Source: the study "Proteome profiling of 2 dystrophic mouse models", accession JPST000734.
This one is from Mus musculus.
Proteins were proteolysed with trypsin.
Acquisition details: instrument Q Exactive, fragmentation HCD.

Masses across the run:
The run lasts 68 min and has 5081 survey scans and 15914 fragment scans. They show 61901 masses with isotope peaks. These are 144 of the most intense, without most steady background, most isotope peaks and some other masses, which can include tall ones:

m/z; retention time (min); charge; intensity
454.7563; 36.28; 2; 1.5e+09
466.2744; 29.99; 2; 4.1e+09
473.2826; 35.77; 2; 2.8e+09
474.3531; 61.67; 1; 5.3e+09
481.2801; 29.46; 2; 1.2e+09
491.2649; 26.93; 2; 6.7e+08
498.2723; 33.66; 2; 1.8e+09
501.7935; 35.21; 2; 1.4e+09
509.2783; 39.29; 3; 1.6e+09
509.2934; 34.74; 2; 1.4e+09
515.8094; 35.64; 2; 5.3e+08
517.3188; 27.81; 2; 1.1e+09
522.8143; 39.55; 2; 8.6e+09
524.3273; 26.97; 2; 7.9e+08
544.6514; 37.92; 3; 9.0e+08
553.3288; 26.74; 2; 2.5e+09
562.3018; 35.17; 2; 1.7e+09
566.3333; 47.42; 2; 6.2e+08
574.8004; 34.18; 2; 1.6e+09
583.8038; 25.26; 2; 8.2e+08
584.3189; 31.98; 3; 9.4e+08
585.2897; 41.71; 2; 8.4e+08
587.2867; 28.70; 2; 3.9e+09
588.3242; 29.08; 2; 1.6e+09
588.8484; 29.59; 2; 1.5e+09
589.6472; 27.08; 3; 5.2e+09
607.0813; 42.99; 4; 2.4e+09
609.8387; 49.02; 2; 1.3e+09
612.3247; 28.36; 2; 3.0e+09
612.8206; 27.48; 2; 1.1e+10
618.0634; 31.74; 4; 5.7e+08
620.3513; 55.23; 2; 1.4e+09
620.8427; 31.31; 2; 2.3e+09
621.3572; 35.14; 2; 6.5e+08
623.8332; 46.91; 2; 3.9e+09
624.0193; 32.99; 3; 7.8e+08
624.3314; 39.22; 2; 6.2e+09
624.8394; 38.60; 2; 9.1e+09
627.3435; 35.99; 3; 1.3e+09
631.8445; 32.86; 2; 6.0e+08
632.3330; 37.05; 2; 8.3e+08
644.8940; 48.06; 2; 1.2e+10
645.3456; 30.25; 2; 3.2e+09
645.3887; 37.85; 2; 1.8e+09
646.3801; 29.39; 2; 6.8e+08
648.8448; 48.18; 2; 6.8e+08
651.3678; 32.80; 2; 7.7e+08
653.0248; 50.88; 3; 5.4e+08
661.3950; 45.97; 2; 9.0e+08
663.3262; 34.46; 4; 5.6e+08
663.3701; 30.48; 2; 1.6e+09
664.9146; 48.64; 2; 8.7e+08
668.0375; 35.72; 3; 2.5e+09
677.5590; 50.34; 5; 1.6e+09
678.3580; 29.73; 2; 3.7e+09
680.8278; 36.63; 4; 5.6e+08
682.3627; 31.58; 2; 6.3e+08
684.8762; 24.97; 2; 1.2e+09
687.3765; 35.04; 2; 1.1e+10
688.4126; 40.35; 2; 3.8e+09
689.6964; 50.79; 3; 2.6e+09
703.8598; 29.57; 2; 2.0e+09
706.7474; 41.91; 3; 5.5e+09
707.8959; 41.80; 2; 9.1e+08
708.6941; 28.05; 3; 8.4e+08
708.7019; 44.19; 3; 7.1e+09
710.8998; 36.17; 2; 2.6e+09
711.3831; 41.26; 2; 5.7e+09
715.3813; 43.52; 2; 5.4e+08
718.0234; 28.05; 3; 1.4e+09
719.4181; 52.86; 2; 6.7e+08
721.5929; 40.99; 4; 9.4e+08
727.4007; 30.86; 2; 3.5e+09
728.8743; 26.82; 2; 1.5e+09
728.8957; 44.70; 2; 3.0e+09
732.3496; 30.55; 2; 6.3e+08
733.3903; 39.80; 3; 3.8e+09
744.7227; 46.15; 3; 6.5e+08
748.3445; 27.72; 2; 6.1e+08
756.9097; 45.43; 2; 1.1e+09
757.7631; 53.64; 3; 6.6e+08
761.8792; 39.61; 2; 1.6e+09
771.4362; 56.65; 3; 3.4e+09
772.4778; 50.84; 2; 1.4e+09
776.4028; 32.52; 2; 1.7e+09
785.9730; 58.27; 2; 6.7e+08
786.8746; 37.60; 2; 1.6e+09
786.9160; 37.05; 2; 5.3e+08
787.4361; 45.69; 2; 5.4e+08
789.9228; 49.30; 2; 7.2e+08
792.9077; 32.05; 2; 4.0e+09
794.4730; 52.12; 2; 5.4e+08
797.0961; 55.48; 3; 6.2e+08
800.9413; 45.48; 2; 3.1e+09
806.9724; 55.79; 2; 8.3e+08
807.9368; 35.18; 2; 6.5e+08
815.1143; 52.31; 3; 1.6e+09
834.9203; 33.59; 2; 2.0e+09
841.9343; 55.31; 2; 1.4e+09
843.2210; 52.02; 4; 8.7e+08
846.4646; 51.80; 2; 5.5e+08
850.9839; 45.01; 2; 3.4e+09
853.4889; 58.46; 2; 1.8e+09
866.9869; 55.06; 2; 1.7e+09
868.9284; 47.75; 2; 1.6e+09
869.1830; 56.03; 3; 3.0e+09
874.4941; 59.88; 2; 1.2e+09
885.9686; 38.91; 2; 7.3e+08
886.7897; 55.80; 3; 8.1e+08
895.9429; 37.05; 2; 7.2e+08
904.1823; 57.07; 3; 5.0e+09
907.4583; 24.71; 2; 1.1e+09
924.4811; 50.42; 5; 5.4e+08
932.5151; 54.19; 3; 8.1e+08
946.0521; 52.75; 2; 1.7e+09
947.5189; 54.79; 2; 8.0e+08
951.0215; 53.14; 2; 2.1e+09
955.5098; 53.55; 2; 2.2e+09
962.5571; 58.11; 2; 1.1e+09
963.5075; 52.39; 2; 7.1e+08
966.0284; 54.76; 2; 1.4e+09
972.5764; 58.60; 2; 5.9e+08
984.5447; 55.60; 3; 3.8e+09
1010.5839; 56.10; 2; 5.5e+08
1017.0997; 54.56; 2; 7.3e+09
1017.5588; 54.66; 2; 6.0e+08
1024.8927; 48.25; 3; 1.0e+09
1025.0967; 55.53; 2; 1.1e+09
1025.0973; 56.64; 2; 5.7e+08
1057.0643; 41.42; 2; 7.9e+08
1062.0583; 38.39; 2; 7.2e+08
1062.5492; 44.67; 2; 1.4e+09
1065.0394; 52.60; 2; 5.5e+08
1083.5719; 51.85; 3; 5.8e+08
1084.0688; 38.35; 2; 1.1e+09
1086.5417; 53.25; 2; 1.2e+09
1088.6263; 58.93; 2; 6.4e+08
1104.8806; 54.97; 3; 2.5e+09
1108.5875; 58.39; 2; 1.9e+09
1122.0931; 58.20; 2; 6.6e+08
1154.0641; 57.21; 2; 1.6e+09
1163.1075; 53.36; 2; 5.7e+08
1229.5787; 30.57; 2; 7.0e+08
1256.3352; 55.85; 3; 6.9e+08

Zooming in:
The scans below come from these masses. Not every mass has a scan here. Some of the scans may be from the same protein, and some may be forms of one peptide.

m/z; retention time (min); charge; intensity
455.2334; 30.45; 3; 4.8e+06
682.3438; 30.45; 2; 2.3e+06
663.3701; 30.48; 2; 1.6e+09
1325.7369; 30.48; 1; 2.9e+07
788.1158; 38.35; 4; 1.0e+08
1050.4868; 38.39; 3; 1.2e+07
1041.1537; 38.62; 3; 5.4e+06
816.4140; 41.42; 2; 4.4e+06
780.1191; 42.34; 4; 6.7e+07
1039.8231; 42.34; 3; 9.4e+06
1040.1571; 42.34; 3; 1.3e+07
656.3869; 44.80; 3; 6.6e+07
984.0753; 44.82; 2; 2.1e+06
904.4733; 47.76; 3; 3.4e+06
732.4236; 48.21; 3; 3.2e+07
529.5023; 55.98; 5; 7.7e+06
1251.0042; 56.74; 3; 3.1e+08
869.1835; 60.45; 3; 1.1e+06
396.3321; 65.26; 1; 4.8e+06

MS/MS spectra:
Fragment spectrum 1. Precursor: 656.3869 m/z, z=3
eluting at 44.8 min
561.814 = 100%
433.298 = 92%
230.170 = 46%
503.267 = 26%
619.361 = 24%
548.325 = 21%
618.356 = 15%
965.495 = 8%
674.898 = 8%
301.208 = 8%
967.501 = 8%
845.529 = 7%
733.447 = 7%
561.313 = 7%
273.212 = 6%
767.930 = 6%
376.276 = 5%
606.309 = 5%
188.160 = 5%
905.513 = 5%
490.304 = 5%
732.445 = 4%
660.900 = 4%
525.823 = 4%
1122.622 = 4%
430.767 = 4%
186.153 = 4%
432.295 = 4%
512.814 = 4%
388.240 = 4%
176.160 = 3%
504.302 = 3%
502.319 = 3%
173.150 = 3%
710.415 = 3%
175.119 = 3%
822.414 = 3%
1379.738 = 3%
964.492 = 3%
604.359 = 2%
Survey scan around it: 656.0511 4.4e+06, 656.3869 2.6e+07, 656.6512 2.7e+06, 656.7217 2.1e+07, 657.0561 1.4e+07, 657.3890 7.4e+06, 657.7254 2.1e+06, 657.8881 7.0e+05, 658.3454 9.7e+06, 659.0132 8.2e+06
What each peak is:
whole tag 230.170
a1 273.212
b1 301.208
y1 376.276
b2 388.240
b4++ 430.767
y2 433.298
b3 503.267
b5++ 504.302
y3 548.325
b6++ 561.814
b7++ 618.356
y4 619.361
b8++ 674.898
b9++ 710.415
y5 732.445
int K(tmt)FDI 733.447
b10++ 767.930
y6 845.529
b6 1122.622
Ranking:
1. (tmt)-ASDK(tmt)FDIIADGK(tmt) (0.99)

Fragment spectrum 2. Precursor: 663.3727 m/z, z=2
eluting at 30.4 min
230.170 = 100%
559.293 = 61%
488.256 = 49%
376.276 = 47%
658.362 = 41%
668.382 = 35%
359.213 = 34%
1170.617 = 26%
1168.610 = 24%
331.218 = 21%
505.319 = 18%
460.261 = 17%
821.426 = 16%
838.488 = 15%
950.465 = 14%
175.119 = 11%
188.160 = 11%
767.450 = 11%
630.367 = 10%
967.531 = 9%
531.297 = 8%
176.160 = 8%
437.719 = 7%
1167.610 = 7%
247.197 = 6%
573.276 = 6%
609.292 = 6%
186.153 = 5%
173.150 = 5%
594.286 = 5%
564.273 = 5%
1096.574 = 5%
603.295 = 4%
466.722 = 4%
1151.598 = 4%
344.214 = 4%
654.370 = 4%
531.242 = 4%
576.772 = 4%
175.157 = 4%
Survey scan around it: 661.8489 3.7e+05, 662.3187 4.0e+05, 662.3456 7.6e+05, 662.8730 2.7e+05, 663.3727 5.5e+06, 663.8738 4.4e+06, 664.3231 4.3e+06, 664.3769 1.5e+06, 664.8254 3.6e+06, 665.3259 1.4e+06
What each peak is:
whole tag 230.170
a1 331.218
b1 359.213
y1 376.276
a2 460.261
b2 488.256
y2 505.319
a3 531.297
b3 559.293
a4 630.367
parent-H2O++ 654.370
b4 658.362
y3 668.382
y4 767.450
b5 821.426
y5 838.488
b6 950.465
y6 967.531
Ranking:
1. (tmt)-EEAVYEK(tmt) (0.99)

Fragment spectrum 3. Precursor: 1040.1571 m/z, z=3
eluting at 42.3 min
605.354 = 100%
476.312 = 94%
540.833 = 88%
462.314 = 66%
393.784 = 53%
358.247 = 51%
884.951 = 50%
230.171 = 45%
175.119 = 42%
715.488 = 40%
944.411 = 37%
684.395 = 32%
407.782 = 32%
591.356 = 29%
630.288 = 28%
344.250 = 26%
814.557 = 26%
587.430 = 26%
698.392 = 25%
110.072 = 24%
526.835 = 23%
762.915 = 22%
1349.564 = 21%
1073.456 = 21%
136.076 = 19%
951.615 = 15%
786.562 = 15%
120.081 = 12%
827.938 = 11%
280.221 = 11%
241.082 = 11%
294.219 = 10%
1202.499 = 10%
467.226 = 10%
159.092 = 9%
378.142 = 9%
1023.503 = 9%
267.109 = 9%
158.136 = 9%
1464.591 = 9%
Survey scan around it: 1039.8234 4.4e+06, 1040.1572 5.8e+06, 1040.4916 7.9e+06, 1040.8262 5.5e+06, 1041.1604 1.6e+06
What each peak is:
H immonium 110.072
F immonium 120.081
Y immonium 136.076
W immonium 159.092
y1 175.119
whole tag 230.171
int HE 267.109
b1++ 294.219
b2++ 358.247
b3++ 407.782
y3 467.226
b4++ 476.312
b5++ 540.833
b1 587.430
b6++ 605.354
y4 630.288
b7++ 698.392
b2 715.488
b8++ 762.915
a3 786.562
b3 814.557
b10++ 884.951
y7 944.411
b4 951.615
y8 1073.456
y9 1202.499
y10 1349.564
y11 1464.591
Ranking:
1. (tmt)-K(tmt)QVHEEWEEDFEEGQEYYER via the M+1 peak (0.99)

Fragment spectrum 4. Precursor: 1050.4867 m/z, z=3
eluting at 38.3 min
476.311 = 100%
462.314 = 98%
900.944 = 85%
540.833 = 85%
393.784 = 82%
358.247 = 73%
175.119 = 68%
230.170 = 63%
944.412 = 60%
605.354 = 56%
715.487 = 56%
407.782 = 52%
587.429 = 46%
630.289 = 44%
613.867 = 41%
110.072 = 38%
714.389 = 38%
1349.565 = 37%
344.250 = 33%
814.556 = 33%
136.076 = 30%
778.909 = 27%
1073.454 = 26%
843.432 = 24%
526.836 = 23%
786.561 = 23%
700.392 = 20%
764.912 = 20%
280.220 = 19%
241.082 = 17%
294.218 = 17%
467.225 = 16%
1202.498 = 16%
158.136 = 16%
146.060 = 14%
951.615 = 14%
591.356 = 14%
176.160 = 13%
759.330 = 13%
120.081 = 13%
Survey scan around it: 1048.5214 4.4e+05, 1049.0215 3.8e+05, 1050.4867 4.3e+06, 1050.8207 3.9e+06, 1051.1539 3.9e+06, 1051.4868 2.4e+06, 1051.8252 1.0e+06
What each peak is:
H immonium 110.072
F immonium 120.081
Y immonium 136.076
y1 175.119
whole tag 230.170
b1++ 294.218
b2++ 358.247
b3++ 407.782
y3 467.225
b4++ 476.311
b5++ 540.833
b1 587.429
b6++ 605.354
y4 630.289
b7++ 714.389
b2 715.487
y5 759.330
b8++ 778.909
a3 786.561
b3 814.556
b9++ 843.432
b10++ 900.944
y7 944.412
b4 951.615
y8 1073.454
y9 1202.498
y10 1349.565
Ranking:
1. (tmt)-K(tmt)QVHEEW(diox)EEDFEEGQEYYER (0.90)

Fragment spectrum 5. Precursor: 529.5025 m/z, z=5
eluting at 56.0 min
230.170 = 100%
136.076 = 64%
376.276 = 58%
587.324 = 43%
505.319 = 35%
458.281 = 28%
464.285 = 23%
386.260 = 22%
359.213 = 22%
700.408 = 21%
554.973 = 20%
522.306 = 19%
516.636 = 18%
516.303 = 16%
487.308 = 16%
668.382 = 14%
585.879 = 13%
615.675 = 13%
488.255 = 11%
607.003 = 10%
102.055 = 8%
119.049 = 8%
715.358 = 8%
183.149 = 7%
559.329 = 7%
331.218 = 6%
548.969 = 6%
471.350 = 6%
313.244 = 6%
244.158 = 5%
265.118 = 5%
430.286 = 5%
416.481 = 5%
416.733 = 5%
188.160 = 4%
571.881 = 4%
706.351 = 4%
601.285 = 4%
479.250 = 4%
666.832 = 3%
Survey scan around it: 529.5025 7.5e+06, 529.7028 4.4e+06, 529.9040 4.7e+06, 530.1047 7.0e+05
What each peak is:
E immonium 102.055
Y immonium 136.076
whole tag 230.170
y2-H2O++ 244.158
a1 331.218
b1 359.213
y1 376.276
a2 430.286
b2 458.281
int LK(tmt) 471.350
y2-H2O 487.308
y2 505.319
a3 559.329
b6++ 585.879
b3 587.324
y3 668.382
b4 700.408
Ranking:
1. (tmt)-EVELLK(tmt)PIEDVTIYEK(tmt), carrying a calcium ion in place of two protons (+37.947 Da) at an undetermined site (0.90)

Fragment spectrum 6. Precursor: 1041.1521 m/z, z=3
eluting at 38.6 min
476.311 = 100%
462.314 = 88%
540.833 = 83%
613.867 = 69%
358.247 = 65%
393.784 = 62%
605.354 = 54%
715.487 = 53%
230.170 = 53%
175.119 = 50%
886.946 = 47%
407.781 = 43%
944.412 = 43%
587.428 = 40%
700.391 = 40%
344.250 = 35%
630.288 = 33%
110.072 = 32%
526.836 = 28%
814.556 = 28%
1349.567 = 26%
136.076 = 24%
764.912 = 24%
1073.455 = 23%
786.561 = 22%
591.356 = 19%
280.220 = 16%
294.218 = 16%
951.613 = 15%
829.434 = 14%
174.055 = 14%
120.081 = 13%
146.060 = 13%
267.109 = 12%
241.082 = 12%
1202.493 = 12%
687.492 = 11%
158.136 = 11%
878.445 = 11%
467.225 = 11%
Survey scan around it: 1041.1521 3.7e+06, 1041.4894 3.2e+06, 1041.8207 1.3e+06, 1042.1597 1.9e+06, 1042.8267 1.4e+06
Against scan 4, this peptide measures about 28.00 Da lighter. Shared peaks include that scan's b6++, y1, y3, y4, y7, y8, y9 and y10. Moved by the same mass, divided by the ion's charge: scan 4's b7++ to 700.391, b8++ to 764.912, b9++ to 829.434, b10++ to 886.946.
What each peak is:
H immonium 110.072
F immonium 120.081
Y immonium 136.076
y1 175.119
whole tag 230.170
int HE 267.109
b1++ 294.218
b2++ 358.247
b3++ 407.781
y3 467.225
b4++ 476.311
b5++ 540.833
b1 587.428
b6++ 605.354
y4 630.288
a2 687.492
b7++ 700.391
b2 715.487
b8++ 764.912
a3 786.561
b3 814.556
b9++ 829.434
b10++ 886.946
y7 944.412
b4 951.613
y8 1073.455
y9 1202.493
y10 1349.567
Ranking:
1. (tmt)-K(tmt)QVHEEW(kyn)EEDFEEGQEYYER (0.90)

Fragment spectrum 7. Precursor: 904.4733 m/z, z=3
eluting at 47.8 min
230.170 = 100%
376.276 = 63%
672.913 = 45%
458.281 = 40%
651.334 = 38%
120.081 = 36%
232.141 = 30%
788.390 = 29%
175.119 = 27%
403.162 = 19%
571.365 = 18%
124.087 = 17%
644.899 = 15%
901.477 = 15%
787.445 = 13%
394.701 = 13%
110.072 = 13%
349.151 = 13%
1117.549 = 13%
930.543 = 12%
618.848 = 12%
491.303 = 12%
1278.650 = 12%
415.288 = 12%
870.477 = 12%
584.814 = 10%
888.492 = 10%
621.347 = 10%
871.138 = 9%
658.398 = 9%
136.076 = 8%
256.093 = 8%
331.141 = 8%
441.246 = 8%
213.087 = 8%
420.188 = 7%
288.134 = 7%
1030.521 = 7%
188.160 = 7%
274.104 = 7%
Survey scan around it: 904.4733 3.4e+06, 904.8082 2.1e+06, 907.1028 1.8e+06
What each peak is:
F immonium 120.081
y1 175.119
whole tag 230.170
y2 232.141
int NSF-H2O 331.141
int NSF 349.151
b1 458.281
b2 571.365
y9++ 618.848
b3 658.398
b4 787.445
b5-H2O 870.477
b5 888.492
Ranking:
1. (tmt)-K(succ)LSETVEETEGNSFK(tmt)LEGR (0.40)
2. anything else (0.60)

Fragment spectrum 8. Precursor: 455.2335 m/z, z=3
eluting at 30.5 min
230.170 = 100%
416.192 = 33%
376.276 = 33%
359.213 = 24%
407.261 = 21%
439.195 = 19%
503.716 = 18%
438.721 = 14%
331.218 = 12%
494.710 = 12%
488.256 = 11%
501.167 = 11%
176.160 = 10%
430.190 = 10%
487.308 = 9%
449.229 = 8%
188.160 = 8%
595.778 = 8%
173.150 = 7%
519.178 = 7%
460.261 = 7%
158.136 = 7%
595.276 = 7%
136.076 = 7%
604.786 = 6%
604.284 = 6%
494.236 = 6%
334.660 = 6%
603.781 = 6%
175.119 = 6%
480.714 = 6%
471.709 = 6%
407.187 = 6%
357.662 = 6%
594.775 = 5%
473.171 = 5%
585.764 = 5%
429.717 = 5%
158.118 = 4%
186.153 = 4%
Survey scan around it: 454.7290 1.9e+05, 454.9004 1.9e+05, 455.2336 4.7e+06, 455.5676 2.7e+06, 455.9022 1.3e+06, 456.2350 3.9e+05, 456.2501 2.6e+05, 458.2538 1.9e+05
Compared with scan 2, this peptide measures about 37.95 Da heavier. Shared peaks include that scan's b1, b2 and y1.
What each peak is:
Y immonium 136.076
whole tag 230.170
a1 331.218
b1 359.213
y1 376.276
y5-H2O++ 429.717
y5++ 438.721
parent-H2O+++ 449.229
a2 460.261
b2 488.256
y6-H2O++ 494.236
int AVYE(ca) 501.167
Ranking:
1. (tmt)-EEAVYEK(tmt) + a calcium ion in place of two protons (+37.947 Da) (site open) (0.90)

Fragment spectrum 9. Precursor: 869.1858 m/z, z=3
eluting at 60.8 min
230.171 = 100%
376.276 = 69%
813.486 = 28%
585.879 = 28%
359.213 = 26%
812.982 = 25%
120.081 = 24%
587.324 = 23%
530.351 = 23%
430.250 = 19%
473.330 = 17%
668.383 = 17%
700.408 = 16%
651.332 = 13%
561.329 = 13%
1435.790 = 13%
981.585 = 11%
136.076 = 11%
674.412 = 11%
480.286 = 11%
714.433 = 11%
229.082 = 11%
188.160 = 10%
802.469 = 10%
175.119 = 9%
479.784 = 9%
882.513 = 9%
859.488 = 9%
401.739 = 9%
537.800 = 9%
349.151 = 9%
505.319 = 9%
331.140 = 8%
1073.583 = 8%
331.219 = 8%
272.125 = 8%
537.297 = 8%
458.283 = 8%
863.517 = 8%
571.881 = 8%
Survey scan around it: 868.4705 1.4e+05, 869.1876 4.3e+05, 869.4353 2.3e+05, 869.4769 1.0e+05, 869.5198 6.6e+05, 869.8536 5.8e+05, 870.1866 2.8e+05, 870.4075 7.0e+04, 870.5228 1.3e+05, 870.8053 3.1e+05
Compared with scan 5, this peptide measures about 37.94 Da lighter. The peaks in common include that scan's b1, b2, b3, b4, b6++, y1, y2 and y3.
What each peak is:
Y immonium 136.076
whole tag 230.171
a1 331.219
b1 359.213
y1 376.276
b2 458.283
y2 505.319
b6++ 585.879
b3 587.324
y3 668.383
b4 700.408
b10++ 812.982
b5 813.486
y5 882.513
y6 981.585
y10 1435.790
Ranking:
1. (tmt)-EVELLK(tmt)PIEDVTIYEK(tmt) (0.99)

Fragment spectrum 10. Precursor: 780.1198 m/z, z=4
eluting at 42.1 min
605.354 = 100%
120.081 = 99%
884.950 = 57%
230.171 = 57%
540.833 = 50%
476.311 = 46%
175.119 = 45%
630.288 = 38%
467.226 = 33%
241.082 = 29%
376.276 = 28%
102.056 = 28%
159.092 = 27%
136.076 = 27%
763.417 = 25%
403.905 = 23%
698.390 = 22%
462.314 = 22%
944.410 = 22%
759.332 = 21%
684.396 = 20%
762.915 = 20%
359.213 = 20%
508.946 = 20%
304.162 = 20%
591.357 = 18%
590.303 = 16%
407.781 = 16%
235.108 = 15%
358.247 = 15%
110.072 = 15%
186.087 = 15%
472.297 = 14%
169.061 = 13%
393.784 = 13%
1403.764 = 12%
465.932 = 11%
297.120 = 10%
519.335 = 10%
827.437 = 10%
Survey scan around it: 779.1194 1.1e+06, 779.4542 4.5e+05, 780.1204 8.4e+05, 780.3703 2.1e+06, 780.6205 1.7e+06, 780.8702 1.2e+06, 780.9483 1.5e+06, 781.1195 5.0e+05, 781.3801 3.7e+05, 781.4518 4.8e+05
Against scan 6, this peptide measures about 3.98 Da lighter. Shared peaks include scan 6's b3++, b4++, b5++, b6++, y1, y3, y4 and y7. Moved by the same mass, divided by the ion's charge: scan 6's b7++ to 698.390, b8++ to 762.915, b9++ to 827.437, b10++ to 884.950.
What each peak is:
E immonium 102.056
H immonium 110.072
F immonium 120.081
Y immonium 136.076
W immonium 159.092
y1 175.119
int GQ 186.087
whole tag 230.171
y2 304.162
b2++ 358.247
b6+++ 403.905
b3++ 407.781
b7+++ 465.932
y3 467.226
b4++ 476.311
b8+++ 508.946
b5++ 540.833
b10+++ 590.303
b6++ 605.354
y4 630.288
b7++ 698.390
y5 759.332
b8++ 762.915
b8++ M+1 763.417
b9++ 827.437
b10++ 884.950
y7 944.410
Ranking:
1. (tmt)-K(tmt)QVHEEWEEDFEEGQEYYER (0.99)

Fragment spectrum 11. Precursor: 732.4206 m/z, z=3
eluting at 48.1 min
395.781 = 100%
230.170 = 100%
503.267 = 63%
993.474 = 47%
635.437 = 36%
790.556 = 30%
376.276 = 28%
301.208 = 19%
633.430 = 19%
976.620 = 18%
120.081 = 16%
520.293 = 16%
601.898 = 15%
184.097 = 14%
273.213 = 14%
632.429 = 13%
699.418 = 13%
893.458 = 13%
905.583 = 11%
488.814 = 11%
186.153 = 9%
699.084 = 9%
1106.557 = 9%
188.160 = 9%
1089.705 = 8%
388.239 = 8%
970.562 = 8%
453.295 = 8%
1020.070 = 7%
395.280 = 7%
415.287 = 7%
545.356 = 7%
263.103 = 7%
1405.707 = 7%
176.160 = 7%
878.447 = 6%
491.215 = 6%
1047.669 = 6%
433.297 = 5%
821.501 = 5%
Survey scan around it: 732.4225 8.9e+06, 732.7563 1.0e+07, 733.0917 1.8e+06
Compared with scan 1, this peptide measures about 228.10 Da heavier. The peaks in common include scan 1's b1, b2, b3 and y1.
What each peak is:
F immonium 120.081
whole tag 230.170
int FD 263.103
a1 273.213
b1 301.208
y1 376.276
b2 388.239
y3++ 395.781
int GK(tmt) 415.287
y4++ 453.295
y5++ 488.814
int DK(succ)F 491.215
b3 503.267
y6++ 545.356
y7++ 601.898
y3 790.556
b5 878.447
y4 905.583
y5 976.620
b6 993.474
y6 1089.705
b7 1106.557
b10 1405.707
Ranking:
1. (tmt)-ASDK(succ)FDIIADGK(tmt)K(tmt) (0.85)
2. anything else (0.15)

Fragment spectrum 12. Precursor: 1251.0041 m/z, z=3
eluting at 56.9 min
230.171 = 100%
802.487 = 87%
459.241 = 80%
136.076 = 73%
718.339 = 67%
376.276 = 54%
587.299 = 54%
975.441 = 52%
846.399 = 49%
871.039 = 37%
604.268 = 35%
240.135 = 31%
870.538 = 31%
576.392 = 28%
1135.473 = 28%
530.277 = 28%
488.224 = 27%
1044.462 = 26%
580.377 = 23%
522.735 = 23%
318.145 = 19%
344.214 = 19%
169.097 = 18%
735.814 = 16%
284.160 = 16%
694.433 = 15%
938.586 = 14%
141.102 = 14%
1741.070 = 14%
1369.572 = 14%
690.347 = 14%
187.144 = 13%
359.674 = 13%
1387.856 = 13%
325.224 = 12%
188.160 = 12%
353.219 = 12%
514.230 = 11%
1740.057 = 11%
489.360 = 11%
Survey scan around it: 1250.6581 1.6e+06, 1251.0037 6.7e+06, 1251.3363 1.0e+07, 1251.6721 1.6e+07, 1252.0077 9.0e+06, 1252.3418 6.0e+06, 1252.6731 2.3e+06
What each peak is:
Y immonium 136.076
int PA-CO 141.102
int PA 169.097
whole tag 230.171
int PAA 240.135
b1 344.214
y4++ 353.219
y1 376.276
b2 459.241
y2 489.360
b3 530.277
y3 576.392
y6++ 580.377
b4 587.299
a5 690.347
y8++ 694.433
b5 718.339
y5 802.487
b6 846.399
y12++ 870.538
y12++ M+1 871.039
b7 975.441
b8 1135.473
b10 1369.572
y8 1387.856
y12 1740.057
y12 M+1 1741.070
Ranking:
1. (tmt)-NDAGMQEC(cam)YATLSVLEPAAIVEK(tmt)PESIK(tmt) (0.99)

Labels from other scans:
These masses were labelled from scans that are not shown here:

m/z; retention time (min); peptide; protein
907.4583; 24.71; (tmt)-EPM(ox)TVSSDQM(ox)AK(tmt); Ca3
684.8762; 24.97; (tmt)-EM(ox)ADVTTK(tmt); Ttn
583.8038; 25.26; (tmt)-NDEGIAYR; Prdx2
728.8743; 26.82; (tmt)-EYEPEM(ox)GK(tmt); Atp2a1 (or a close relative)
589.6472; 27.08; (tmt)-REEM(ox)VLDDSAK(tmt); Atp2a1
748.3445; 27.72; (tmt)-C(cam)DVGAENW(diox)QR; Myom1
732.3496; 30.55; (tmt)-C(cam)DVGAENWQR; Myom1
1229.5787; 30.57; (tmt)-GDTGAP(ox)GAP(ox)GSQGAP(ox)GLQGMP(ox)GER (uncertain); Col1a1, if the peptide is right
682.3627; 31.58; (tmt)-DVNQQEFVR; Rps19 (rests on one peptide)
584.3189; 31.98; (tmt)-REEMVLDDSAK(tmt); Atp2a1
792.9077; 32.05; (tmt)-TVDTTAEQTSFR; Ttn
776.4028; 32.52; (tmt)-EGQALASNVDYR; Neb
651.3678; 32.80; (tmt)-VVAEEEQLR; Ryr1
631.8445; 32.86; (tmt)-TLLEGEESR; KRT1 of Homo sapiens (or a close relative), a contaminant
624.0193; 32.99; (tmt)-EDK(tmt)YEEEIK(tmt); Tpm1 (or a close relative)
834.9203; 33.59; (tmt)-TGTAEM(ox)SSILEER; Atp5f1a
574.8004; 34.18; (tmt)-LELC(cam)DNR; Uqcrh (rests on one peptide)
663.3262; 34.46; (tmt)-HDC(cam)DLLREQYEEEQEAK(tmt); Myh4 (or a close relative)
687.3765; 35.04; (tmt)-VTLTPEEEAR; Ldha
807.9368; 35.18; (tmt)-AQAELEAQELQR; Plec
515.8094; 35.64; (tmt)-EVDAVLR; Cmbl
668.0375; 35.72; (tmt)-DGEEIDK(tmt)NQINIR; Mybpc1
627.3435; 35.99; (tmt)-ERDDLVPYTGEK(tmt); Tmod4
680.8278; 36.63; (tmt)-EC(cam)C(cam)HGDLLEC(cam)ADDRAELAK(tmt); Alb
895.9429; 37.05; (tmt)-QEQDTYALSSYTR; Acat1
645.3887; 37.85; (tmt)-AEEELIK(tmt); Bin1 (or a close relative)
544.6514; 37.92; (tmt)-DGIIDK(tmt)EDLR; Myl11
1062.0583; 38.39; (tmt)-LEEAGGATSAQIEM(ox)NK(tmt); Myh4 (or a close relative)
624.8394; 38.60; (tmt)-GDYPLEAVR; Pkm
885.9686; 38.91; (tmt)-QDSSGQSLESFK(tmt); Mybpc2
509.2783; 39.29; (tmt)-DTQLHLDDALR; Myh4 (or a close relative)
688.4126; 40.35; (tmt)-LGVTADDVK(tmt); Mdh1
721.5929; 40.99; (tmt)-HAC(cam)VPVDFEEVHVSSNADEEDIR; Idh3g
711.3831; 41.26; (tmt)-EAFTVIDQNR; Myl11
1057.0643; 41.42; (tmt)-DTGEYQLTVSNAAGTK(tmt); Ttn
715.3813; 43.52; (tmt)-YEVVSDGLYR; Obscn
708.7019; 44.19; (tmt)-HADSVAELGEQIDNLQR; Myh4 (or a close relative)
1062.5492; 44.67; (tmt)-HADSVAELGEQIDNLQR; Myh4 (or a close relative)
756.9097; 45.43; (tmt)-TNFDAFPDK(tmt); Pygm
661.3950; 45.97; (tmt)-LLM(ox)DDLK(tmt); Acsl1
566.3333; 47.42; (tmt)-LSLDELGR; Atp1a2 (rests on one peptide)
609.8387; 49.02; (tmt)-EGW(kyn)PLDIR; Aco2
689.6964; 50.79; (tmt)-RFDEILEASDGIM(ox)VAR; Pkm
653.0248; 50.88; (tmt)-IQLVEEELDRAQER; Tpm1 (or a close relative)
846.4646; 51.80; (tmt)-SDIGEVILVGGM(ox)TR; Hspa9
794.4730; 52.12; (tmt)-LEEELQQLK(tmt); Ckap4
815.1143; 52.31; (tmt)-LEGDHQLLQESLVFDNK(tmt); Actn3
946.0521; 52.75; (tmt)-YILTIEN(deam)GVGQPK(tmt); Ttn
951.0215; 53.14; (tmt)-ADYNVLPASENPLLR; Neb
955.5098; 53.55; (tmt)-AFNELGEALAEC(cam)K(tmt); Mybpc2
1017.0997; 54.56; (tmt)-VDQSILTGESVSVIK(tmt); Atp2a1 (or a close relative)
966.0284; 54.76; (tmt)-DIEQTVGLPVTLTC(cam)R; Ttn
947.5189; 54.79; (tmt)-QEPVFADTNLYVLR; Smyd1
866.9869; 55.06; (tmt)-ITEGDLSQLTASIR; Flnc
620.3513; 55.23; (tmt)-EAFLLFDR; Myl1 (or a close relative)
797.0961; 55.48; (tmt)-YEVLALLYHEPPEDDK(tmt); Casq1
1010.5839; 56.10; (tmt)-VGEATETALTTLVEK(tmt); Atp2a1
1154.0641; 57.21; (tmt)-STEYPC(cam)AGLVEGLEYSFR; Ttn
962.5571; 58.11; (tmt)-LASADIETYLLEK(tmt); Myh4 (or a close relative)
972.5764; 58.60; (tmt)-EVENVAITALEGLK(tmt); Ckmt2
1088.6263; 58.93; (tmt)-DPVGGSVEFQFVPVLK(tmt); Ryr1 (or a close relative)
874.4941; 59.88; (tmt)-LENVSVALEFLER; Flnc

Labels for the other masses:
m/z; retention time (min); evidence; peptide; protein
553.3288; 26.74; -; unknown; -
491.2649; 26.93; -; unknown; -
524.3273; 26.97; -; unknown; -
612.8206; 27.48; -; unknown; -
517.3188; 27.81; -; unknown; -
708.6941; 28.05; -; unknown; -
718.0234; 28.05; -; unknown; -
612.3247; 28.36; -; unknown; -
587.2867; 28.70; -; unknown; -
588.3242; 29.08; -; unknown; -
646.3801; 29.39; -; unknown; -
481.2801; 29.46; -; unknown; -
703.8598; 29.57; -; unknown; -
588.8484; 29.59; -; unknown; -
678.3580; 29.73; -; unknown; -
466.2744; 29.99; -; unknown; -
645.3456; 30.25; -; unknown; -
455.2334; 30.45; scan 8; (tmt)-EEAVYEK(tmt) with a calcium ion in place of two protons (+37.947 Da) (unlocalised); Ttn
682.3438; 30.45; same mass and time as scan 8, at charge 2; (tmt)-EEAVYEK(tmt) with a calcium ion in place of two protons (+37.947 Da); the site is not settled; Ttn
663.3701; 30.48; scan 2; (tmt)-EEAVYEK(tmt); Ttn
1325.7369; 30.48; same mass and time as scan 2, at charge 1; (tmt)-EEAVYEK(tmt); Ttn
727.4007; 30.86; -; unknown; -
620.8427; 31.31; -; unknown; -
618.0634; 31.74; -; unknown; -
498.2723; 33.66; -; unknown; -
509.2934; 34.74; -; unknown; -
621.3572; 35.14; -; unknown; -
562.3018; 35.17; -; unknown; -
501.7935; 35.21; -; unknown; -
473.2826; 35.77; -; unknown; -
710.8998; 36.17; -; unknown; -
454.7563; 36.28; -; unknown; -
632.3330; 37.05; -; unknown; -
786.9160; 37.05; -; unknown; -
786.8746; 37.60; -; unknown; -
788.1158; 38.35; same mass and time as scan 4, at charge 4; (tmt)-K(tmt)QVHEEW(diox)EEDFEEGQEYYER; Ttn
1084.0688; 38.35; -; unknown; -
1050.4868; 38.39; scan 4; (tmt)-K(tmt)QVHEEW(diox)EEDFEEGQEYYER; Ttn
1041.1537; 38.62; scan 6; (tmt)-K(tmt)QVHEEW(kyn)EEDFEEGQEYYER; Ttn
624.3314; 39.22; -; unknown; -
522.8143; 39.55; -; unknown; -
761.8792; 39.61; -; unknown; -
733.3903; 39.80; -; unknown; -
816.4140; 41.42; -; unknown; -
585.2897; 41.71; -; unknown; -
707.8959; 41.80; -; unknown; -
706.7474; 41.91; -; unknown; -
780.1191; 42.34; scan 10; (tmt)-K(tmt)QVHEEWEEDFEEGQEYYER; Ttn
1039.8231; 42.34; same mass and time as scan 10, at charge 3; (tmt)-K(tmt)QVHEEWEEDFEEGQEYYER; Ttn
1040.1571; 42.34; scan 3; (tmt)-K(tmt)QVHEEWEEDFEEGQEYYER via the M+1 peak; Ttn
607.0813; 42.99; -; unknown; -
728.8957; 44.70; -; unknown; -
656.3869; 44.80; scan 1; (tmt)-ASDK(tmt)FDIIADGK(tmt); Ttn
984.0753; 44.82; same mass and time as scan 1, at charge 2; (tmt)-ASDK(tmt)FDIIADGK(tmt); Ttn
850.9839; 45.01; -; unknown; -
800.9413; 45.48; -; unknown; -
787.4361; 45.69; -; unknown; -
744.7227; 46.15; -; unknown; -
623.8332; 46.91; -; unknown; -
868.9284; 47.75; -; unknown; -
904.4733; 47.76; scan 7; (tmt)-K(succ)LSETVEETEGNSFK(tmt)LEGR (only a guess); Ttn, if the peptide is right
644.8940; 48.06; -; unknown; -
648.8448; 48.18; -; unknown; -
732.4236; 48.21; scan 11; (tmt)-ASDK(succ)FDIIADGK(tmt)K(tmt); Ttn
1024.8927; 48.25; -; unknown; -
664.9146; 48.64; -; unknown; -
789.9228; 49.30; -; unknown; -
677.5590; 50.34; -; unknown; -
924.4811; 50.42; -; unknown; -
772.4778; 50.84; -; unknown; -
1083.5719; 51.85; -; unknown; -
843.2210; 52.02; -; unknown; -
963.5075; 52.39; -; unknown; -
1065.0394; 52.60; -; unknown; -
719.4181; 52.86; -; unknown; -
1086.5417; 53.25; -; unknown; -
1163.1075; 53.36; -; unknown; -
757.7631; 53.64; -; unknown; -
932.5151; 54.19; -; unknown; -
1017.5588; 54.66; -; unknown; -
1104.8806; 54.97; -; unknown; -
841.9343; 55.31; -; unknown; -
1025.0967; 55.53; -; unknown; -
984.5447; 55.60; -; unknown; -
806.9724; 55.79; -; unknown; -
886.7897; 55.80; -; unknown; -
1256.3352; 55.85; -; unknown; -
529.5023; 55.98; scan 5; (tmt)-EVELLK(tmt)PIEDVTIYEK(tmt) + a calcium ion in place of two protons (+37.947 Da) (site open); Ttn
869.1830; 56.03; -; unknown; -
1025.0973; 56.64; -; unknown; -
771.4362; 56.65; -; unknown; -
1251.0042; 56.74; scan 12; (tmt)-NDAGMQEC(cam)YATLSVLEPAAIVEK(tmt)PESIK(tmt); Ttn
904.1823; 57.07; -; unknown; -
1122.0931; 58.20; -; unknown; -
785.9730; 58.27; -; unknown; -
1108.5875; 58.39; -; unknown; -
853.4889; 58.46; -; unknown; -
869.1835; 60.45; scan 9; (tmt)-EVELLK(tmt)PIEDVTIYEK(tmt); Ttn
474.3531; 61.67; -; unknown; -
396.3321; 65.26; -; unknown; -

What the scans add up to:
- Scans 1, 2, 3, 4, 5, 6, 8, 9, 10, 11 and 12: 6 peptides of Titin (Ttn, A2ASS6). These scans cover residues 8457-8484, 9947-9953, 9997-10016, 13185-13200 and 13315-13327 of its 35213 residues. Scan 7 may belong here too.